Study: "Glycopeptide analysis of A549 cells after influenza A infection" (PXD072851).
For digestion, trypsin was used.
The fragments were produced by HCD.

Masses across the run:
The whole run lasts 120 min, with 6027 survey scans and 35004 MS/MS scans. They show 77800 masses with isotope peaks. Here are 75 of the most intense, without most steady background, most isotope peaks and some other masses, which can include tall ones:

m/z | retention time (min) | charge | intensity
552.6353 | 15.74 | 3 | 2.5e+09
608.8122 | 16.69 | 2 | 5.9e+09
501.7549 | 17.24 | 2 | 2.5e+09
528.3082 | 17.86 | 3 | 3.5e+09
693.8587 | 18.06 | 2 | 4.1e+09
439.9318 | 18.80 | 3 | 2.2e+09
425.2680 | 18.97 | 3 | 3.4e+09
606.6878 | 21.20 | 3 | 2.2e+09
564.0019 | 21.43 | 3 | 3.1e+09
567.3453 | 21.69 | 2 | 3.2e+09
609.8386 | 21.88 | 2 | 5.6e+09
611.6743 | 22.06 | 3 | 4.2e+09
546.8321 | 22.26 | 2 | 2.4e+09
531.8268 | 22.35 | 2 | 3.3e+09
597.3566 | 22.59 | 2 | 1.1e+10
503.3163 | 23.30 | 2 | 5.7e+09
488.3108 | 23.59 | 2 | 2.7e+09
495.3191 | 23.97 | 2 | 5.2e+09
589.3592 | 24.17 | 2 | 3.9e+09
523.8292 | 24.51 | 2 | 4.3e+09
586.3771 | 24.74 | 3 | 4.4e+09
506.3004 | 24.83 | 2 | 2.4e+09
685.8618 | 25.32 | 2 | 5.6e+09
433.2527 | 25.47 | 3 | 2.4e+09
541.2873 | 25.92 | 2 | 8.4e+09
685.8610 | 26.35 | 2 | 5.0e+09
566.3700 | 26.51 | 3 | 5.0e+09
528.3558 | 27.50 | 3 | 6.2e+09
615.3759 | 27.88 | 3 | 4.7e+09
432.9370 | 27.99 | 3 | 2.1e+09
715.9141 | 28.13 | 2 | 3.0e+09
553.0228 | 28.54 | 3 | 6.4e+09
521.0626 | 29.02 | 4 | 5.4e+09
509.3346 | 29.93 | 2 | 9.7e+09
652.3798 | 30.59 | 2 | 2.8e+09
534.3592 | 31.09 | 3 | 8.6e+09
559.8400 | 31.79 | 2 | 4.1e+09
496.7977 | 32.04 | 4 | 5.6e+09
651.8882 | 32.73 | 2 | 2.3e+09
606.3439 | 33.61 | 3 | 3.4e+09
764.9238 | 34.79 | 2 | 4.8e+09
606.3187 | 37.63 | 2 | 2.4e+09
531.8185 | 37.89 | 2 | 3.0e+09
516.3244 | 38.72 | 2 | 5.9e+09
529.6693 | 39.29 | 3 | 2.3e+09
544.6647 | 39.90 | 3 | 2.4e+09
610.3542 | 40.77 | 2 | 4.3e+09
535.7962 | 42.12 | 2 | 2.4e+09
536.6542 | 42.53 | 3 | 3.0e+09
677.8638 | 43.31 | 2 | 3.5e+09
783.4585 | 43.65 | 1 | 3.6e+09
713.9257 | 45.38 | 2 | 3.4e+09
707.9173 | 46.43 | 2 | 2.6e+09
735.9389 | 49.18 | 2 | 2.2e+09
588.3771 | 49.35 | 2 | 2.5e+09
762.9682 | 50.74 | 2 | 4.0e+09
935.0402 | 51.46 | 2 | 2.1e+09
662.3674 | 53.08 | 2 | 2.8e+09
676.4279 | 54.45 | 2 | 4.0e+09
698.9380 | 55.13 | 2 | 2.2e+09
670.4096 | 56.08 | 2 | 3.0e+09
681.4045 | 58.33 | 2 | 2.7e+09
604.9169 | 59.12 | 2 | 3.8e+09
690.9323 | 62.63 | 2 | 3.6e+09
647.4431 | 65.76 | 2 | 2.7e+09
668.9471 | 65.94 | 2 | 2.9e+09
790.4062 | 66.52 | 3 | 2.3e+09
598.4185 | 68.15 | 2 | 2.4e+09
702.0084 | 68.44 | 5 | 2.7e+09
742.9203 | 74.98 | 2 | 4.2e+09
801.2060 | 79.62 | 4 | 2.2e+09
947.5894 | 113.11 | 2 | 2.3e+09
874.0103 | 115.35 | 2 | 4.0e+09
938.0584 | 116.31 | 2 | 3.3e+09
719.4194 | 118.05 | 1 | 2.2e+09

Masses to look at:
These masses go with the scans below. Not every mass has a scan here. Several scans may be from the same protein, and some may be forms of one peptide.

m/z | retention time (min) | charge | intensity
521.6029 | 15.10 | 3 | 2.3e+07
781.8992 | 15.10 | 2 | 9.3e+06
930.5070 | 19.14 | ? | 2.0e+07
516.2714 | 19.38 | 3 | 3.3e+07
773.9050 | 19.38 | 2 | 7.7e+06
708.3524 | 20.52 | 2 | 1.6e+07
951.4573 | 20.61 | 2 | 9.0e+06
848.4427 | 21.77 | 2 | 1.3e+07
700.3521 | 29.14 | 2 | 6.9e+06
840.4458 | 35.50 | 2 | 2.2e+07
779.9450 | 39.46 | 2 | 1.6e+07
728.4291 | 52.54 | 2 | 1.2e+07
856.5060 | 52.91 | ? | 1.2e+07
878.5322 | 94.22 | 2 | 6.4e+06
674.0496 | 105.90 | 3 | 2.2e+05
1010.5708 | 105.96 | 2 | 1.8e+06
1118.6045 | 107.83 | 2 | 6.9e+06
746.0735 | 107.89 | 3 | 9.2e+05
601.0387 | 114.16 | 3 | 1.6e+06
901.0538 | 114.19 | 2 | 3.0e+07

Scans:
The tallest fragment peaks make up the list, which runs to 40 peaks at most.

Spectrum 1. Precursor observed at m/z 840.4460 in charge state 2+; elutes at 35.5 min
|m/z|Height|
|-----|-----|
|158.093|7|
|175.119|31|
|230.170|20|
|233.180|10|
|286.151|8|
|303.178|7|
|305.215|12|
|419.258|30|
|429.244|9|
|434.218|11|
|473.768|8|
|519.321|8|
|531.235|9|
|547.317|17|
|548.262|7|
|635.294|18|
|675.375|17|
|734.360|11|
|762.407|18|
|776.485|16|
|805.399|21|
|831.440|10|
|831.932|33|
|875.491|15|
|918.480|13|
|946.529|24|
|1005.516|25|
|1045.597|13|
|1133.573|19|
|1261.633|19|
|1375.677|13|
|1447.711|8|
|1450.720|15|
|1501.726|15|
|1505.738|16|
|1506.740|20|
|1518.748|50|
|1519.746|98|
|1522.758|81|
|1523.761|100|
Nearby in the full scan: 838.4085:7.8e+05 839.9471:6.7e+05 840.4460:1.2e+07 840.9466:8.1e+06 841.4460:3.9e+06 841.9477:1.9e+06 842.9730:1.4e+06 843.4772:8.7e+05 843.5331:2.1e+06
Interpretation: (tmtpro)-NQQSLAVSNMGAR
Estimated confidence: 99%
Peak annotations: 158.093 y1-NH3, 175.119 y1, 286.151 y3-NH3, 303.178 y3, 305.215 intact tag, 419.258 b1, 434.218 y4, 519.321 a2, 531.235 y5-NH3, 547.317 b2, 548.262 y5, 635.294 y6, 675.375 b3, 734.360 y7, 762.407 b4, 805.399 y8, 831.440 prec-H2O++, 831.932 prec-NH3++, 875.491 b5, 918.480 y9, 946.529 b6, 1005.516 y10, 1045.597 b7, 1133.573 y11, 1261.633 y12

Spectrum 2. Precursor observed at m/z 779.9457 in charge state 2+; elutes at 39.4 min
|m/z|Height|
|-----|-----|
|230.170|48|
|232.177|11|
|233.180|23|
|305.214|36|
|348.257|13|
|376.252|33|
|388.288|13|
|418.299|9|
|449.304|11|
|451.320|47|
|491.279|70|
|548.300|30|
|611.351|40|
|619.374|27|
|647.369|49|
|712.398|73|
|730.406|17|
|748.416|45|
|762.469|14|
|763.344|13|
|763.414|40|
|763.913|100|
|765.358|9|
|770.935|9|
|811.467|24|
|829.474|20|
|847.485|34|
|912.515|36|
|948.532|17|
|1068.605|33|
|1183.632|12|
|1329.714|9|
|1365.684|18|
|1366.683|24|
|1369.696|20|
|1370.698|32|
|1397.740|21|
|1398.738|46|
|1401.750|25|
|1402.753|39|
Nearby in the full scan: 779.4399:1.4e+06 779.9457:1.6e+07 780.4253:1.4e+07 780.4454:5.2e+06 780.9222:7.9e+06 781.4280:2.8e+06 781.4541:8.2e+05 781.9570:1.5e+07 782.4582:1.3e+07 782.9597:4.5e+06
Interpretation: (tmtpro)-ADGVTVTC(cam)K(tmtpro)
Estimated confidence: 99%
Peak annotations: 305.214 intact tag, 348.257 a1, 376.252 b1, 451.320 y1, 491.279 b2, 548.300 b3, 611.351 y2, 619.374 a4, 647.369 b4, 712.398 y3, 730.406 b5-H2O, 748.416 b5, 770.935 prec-H2O++, 811.467 y4, 829.474 b6-H2O, 847.485 b6, 912.515 y5, 948.532 b7, 1068.605 y7, 1183.632 y8

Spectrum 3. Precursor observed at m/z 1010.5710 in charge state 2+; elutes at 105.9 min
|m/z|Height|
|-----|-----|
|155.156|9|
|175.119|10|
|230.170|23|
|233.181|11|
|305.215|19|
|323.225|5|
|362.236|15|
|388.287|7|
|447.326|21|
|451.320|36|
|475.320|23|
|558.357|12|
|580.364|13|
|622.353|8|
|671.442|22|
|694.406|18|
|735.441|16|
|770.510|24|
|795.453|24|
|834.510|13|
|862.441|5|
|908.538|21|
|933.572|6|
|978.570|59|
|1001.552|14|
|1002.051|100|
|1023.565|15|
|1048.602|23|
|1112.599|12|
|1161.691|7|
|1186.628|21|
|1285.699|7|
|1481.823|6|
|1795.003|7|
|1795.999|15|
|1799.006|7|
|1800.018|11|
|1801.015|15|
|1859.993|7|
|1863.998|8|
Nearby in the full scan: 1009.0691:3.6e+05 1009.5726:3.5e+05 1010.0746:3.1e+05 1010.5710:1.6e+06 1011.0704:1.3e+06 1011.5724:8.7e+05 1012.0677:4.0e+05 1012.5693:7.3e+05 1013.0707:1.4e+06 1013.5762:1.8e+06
Interpretation: (tmtpro)-GIM(ox)LVYDITNEK(tmtpro)
Estimated confidence: 99%
Peak annotations: 305.215 intact tag, 362.236 b1, 447.326 a2, 451.320 y1, 475.320 b2, 558.357 b3-CH4SO, 580.364 y2, 622.353 b3, 671.442 b4-CH4SO, 694.406 y3, 735.441 b4, 770.510 b5-CH4SO, 795.453 y4, 834.510 b5, 908.538 y5, 933.572 b6-CH4SO, 978.570 prec-CH4SO++, 1002.051 prec-NH3++, 1023.565 y6, 1048.602 b7-CH4SO, 1112.599 b7, 1161.691 b8-CH4SO, 1186.628 y7, 1285.699 y8, 1481.823 y10-CH4SO

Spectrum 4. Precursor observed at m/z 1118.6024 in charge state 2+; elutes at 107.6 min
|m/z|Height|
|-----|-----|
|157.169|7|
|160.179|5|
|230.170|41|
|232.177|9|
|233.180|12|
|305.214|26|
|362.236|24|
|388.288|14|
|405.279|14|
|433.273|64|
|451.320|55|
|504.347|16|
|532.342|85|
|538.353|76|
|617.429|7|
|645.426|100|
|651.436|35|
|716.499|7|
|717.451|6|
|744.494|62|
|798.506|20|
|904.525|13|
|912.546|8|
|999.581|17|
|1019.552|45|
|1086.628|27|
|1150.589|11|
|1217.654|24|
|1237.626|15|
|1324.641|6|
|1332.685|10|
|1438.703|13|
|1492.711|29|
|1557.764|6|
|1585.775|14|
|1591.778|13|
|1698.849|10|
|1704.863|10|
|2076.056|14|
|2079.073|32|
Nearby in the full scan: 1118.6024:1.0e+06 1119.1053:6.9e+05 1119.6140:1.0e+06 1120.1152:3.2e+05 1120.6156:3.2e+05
Interpretation: (tmtpro)-GAVLVC(cam)DMSSNFLSK(tmtpro)
Estimated confidence: 99%
Peak annotations: 305.214 intact tag, 362.236 b1, 405.279 a2, 433.273 b2, 451.320 y1, 504.347 a3, 532.342 b3, 538.353 y2, 617.429 a4, 645.426 b4, 651.436 y3, 716.499 a5, 744.494 b5, 798.506 y4, 904.525 b6, 912.546 y5, 999.581 y6, 1019.552 b7, 1150.589 b8, 1217.654 y8, 1237.626 b9, 1332.685 y9, 1438.703 b11, 1492.711 y10, 1557.764 a12, 1585.775 b12, 1591.778 y11, 1698.849 b13, 1704.863 y12

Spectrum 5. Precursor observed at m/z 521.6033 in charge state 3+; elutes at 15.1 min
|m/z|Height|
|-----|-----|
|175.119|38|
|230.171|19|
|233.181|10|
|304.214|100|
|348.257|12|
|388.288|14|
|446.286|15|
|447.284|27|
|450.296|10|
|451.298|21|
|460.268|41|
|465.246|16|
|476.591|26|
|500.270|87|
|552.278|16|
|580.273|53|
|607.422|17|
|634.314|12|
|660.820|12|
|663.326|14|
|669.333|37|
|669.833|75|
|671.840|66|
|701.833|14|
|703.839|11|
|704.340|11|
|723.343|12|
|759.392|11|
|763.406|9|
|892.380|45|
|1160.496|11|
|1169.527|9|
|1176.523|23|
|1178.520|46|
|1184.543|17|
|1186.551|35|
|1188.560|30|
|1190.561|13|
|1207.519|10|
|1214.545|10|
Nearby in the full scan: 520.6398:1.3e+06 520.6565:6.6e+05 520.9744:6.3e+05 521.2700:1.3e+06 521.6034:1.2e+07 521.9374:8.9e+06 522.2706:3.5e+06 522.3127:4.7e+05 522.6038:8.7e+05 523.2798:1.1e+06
Interpretation: (tmtpro)-C(cam)DM(ox)NDK(tmtpro)R
Estimated confidence: 95%
Peak annotations: 175.119 y1, 304.214 y2++, 465.246 b1, 500.270 prec-CH4SO+++, 552.278 a2, 580.273 b2, 607.422 y2, 892.380 b5-CH4SO

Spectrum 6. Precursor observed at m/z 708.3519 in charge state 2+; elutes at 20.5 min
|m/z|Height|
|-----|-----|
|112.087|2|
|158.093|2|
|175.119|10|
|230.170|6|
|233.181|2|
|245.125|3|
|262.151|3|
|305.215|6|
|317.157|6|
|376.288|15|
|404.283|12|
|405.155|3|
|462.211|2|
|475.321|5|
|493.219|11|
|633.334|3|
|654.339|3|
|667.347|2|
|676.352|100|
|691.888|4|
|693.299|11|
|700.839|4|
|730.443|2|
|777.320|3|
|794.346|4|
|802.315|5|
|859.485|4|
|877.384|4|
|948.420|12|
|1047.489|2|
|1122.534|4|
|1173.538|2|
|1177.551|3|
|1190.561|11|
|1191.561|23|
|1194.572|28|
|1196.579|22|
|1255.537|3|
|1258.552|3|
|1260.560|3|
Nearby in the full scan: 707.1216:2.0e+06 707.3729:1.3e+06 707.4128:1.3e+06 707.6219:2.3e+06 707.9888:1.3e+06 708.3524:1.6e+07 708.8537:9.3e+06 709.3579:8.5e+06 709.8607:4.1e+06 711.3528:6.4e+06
Interpretation: (tmtpro)-VAM(ox)TAEAC(cam)SR
Estimated confidence: 99%
Peak annotations: 112.087 imm. R-NH3, 158.093 y1-NH3, 175.119 y1, 245.125 y2-NH3, 262.151 y2, 305.215 intact tag, 376.288 a1, 404.283 b1, 405.155 y3-NH3, 475.321 b2, 493.219 y4, 676.352 prec-CH4SO++, 693.299 y6, 730.443 b5-CH4SO, 777.320 y7-NH3, 794.346 y7, 859.485 b6-CH4SO, 877.384 y8-CH4SO, 948.420 y9-CH4SO

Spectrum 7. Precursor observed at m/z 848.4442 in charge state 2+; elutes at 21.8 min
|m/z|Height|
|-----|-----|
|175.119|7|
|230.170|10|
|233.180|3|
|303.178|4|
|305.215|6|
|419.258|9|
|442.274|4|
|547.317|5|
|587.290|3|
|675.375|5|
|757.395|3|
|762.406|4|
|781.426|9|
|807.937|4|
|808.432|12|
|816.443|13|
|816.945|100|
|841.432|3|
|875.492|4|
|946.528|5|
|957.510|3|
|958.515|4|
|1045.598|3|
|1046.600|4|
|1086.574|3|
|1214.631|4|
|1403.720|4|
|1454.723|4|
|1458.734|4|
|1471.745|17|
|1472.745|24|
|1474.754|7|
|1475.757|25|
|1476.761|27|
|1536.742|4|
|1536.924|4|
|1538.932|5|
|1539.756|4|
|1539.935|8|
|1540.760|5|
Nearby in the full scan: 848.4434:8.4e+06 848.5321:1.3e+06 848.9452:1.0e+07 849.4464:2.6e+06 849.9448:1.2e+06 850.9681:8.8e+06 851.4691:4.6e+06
Relative to scan 1, the neutral mass is about 16.00 Da heavier. The peaks in common include scan 1's b2, b3, b4, b5, b6, b7, y1 and y3.
Interpretation: (tmtpro)-NQQSLAVSNM(ox)GAR
Estimated confidence: 90%
Peak annotations: 175.119 y1, 303.178 y3, 305.215 intact tag, 419.258 b1, 547.317 b2, 587.290 y6-CH4SO, 675.375 b3, 757.395 y8-CH4SO, 762.406 b4, 816.443 prec-CH4SO++, 875.492 b5, 946.528 b6, 957.510 y10-CH4SO, 1045.598 b7, 1046.600 b7 iso1

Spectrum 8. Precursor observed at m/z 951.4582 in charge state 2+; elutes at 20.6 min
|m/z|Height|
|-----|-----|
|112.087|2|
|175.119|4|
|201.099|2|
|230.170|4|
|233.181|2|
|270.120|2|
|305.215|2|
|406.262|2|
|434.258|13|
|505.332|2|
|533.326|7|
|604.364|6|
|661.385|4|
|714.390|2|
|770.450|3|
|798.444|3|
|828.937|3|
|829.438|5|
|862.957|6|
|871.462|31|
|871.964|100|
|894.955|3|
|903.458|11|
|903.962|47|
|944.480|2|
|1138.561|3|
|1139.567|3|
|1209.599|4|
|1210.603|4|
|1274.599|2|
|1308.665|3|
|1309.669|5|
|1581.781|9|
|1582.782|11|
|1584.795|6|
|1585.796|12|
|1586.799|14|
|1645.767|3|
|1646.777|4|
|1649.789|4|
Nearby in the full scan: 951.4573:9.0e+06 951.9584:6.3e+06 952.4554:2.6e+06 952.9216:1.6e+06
Interpretation: no reliable match

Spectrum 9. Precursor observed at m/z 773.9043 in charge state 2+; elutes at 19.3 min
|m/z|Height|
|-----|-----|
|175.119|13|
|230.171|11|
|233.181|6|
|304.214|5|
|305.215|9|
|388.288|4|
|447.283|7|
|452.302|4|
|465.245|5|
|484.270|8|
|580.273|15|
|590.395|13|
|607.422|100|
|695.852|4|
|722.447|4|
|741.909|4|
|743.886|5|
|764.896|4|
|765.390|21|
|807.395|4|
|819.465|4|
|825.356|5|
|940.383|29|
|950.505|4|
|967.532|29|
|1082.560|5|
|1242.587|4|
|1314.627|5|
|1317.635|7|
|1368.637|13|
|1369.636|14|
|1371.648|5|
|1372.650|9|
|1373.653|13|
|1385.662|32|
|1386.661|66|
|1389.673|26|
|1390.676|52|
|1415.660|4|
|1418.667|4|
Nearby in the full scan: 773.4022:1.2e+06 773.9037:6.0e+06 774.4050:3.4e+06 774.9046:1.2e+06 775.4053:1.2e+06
Compared with scan 5, the neutral mass is about 15.99 Da lighter. Shared peaks include that scan's b1, b2, y1 and y2.
Interpretation: (tmtpro)-C(cam)DMNDK(tmtpro)R
Estimated confidence: 99%
Peak annotations: 175.119 y1, 305.215 intact tag, 465.245 b1, 484.270 y5++, 580.273 b2, 590.395 y2-NH3, 607.422 y2, 722.447 y3, 764.896 prec-H2O++, 765.390 prec-NH3++, 819.465 y4-NH3, 825.356 b4, 940.383 b5, 950.505 y5-NH3, 967.532 y5, 1082.560 y6

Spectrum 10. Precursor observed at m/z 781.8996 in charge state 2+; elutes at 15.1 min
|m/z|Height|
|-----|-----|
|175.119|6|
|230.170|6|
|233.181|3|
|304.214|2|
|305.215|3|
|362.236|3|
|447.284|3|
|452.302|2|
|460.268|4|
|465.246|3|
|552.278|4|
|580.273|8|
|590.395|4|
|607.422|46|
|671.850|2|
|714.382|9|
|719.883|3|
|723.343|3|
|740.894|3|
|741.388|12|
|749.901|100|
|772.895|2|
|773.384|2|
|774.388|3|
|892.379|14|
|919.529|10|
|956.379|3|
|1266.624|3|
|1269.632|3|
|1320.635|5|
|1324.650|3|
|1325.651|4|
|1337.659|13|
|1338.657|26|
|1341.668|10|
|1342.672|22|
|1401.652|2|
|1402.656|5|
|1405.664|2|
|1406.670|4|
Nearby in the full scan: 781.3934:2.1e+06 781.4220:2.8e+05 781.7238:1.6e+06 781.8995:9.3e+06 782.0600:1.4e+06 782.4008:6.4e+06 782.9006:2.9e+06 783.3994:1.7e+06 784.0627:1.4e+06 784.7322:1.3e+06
The same neutral mass as scan 5, at another charge and at about the same time. Recurring here: that scan's b1, b2, y1 and y2.
Interpretation: (tmtpro)-C(cam)DM(ox)NDK(tmtpro)R
Estimated confidence: 98%
Peak annotations: 175.119 y1, 305.215 intact tag, 465.246 b1, 552.278 a2, 580.273 b2, 590.395 y2-NH3, 607.422 y2, 749.901 prec-CH4SO++, 772.895 prec-H2O++, 773.384 prec-NH3++, 892.379 b5-CH4SO, 919.529 y5-CH4SO, 956.379 b5

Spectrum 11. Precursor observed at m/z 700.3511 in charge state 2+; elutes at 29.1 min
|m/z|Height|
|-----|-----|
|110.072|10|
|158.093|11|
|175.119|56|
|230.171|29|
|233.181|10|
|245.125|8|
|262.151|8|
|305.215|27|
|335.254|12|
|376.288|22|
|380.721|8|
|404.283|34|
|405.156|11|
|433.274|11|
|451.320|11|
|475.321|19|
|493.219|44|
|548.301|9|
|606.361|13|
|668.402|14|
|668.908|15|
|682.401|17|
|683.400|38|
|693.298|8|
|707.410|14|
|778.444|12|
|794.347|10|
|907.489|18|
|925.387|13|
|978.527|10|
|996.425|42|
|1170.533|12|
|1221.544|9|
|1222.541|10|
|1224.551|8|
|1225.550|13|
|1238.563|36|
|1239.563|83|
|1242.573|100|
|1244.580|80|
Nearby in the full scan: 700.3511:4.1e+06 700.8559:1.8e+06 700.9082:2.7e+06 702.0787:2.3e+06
Compared with scan 6, this peptide measures about 16.00 Da lighter. Shared peaks include that scan's b1, b2, y1, y2, y4, y6 and y7.
Interpretation: (tmtpro)-VAMTAEAC(cam)SR
Estimated confidence: 99%
Peak annotations: 158.093 y1-NH3, 175.119 y1, 245.125 y2-NH3, 262.151 y2, 305.215 intact tag, 376.288 a1, 404.283 b1, 405.156 y3-NH3, 475.321 b2, 493.219 y4, 606.361 b3, 693.298 y6, 707.410 b4, 778.444 b5, 794.347 y7, 907.489 b6, 925.387 y8, 978.527 b7, 996.425 y9

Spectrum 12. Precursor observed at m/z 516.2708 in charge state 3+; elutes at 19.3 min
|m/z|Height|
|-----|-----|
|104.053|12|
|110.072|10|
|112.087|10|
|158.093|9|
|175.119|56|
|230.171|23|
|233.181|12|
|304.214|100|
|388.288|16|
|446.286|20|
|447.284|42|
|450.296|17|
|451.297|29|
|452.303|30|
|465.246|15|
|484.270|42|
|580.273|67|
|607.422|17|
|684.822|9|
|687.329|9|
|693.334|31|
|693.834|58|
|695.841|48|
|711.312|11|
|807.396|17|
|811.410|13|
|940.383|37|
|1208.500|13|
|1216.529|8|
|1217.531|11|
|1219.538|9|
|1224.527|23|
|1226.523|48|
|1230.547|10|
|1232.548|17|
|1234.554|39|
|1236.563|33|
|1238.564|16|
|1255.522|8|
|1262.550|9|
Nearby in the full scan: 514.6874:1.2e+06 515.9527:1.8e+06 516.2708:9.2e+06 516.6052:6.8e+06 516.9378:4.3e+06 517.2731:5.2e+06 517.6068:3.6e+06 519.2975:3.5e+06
Same neutral mass as scan 9, in a different charge state and at about the same time. Recurring here: scan 9's b1, b2, b5, y1, y2 and y5++.
Interpretation: (tmtpro)-C(cam)DMNDK(tmtpro)R
Estimated confidence: 98%
Peak annotations: 104.053 imm. M, 112.087 imm. R-NH3, 158.093 y1-NH3, 175.119 y1, 304.214 y2++, 465.246 b1, 484.270 y5++, 580.273 b2, 607.422 y2, 711.312 b3, 940.383 b5

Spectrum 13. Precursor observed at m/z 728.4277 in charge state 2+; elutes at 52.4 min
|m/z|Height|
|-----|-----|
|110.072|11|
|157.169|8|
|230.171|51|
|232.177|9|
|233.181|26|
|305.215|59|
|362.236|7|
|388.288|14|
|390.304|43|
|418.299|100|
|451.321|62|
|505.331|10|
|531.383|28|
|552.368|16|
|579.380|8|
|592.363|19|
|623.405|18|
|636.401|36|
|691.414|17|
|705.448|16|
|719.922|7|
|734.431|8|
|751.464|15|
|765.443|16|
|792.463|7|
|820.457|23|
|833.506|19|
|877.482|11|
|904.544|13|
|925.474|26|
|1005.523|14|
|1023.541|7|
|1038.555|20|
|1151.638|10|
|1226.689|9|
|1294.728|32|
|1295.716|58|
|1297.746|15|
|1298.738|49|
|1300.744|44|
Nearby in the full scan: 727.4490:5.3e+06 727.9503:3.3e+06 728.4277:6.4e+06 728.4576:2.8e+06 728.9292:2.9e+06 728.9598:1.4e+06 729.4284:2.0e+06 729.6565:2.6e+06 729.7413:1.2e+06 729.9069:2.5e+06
Interpretation: (tmtpro)-LLC(cam)EGQK(tmtpro)
Estimated confidence: 99%
Peak annotations: 305.215 intact tag, 390.304 a1, 418.299 b1, 451.321 y1, 531.383 b2, 579.380 y2, 636.401 y3, 691.414 b3, 719.922 prec-NH3++, 765.443 y4, 792.463 a4, 820.457 b4, 877.482 b5, 925.474 y5, 1038.555 y6

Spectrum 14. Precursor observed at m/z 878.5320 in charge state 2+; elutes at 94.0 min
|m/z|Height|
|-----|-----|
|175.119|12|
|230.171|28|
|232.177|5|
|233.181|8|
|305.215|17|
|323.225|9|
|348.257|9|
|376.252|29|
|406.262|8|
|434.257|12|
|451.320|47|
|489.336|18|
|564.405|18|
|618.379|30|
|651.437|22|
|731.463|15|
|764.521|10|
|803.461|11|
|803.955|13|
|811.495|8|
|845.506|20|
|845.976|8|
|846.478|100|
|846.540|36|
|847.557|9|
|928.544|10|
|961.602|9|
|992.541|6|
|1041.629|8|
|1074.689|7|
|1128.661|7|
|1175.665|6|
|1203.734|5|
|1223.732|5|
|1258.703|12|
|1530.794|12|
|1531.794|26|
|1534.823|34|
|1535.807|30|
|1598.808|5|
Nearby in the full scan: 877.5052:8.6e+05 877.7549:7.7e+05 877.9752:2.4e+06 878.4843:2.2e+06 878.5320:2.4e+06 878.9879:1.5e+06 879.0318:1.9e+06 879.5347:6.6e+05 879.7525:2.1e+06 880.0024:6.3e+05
Interpretation: (tmtpro)-ALELNM(ox)LSLK(tmtpro)
Estimated confidence: 99%
Peak annotations: 305.215 intact tag, 348.257 a1, 376.252 b1, 451.320 y1, 489.336 b2, 564.405 y2, 618.379 b3, 651.437 y3, 731.463 b4, 764.521 y4, 845.506 b5, 847.557 y5-CH4SO, 928.544 b6-CH4SO, 961.602 y6-CH4SO, 992.541 b6, 1041.629 b7-CH4SO, 1074.689 y7-CH4SO, 1128.661 b8-CH4SO, 1203.734 y8-CH4SO

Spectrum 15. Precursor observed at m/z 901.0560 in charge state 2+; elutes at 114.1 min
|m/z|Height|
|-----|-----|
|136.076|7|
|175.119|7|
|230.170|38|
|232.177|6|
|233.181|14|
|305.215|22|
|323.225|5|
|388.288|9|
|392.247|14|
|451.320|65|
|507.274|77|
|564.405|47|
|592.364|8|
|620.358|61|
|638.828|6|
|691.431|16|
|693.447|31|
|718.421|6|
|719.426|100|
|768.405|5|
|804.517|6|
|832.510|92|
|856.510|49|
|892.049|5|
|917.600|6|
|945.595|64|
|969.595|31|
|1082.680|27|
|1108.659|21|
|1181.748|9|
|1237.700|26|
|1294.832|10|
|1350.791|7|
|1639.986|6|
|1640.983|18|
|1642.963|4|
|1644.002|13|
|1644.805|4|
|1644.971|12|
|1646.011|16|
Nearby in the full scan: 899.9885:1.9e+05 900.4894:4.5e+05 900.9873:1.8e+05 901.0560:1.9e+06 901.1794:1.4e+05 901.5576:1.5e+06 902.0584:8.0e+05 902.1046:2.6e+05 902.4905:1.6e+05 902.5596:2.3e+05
Interpretation: (tmtpro)-SDLVLLYELK(tmtpro)
Estimated confidence: 99%
Peak annotations: 136.076 imm. Y, 305.215 intact tag, 392.247 b1, 451.320 y1, 507.274 b2, 564.405 y2, 592.364 a3, 620.358 b3, 691.431 a4, 693.447 y3, 719.426 b4, 804.517 a5, 832.510 b5, 856.510 y4, 892.049 prec-H2O++, 917.600 a6, 945.595 b6, 969.595 y5, 1082.680 y6, 1108.659 b7, 1181.748 y7, 1237.700 b8, 1294.832 y8, 1350.791 b9

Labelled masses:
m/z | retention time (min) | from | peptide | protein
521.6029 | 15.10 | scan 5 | (tmtpro)-C(cam)DM(ox)NDK(tmtpro)R | RAB8B
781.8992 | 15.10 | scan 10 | (tmtpro)-C(cam)DM(ox)NDK(tmtpro)R | RAB8B
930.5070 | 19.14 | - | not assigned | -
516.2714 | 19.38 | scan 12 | (tmtpro)-C(cam)DMNDK(tmtpro)R | RAB8B
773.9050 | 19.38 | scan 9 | (tmtpro)-C(cam)DMNDK(tmtpro)R | RAB8B
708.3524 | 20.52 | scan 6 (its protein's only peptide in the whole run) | (tmtpro)-VAM(ox)TAEAC(cam)SR | TRAF2 (rests on one peptide)
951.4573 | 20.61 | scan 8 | not assigned | -
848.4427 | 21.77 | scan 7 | (tmtpro)-NQQSLAVSNM(ox)GAR | PTPN9
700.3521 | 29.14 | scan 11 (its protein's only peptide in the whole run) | (tmtpro)-VAMTAEAC(cam)SR | TRAF2 (rests on one peptide)
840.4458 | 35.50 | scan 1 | (tmtpro)-NQQSLAVSNMGAR | PTPN9
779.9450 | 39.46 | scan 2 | (tmtpro)-ADGVTVTC(cam)K(tmtpro) | NECTIN2
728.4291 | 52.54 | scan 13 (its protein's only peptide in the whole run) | (tmtpro)-LLC(cam)EGQK(tmtpro) | TASP1 (rests on one peptide)
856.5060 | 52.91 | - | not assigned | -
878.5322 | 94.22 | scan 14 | (tmtpro)-ALELNM(ox)LSLK(tmtpro) | PSAT1
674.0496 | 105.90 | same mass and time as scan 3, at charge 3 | (tmtpro)-GIM(ox)LVYDITNEK(tmtpro) | RAB8B (or a close relative)
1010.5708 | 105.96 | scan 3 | (tmtpro)-GIM(ox)LVYDITNEK(tmtpro) | RAB8B (or a close relative)
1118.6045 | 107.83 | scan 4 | (tmtpro)-GAVLVC(cam)DMSSNFLSK(tmtpro) | PSAT1
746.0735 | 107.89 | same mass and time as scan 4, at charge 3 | (tmtpro)-GAVLVC(cam)DMSSNFLSK(tmtpro) | PSAT1
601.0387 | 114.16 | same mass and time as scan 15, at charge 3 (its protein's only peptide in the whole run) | (tmtpro)-SDLVLLYELK(tmtpro) | DMAP1 (rests on one peptide)
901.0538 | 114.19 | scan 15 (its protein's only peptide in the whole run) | (tmtpro)-SDLVLLYELK(tmtpro) | DMAP1 (rests on one peptide)

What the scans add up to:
- Scans 3, 5, 9, 10 and 12: 2 peptides of Ras-related protein Rab-8B (RAB8B, Q92930). These scans cover residues 83-94 and 123-129 of its 207 residues. 1 of the peptides could also come from a close relative.
- Scans 4 and 14: 2 peptides of Phosphoserine aminotransferase (PSAT1, Q9Y617). These scans cover residues 170-184 and 324-333 of its 370 residues.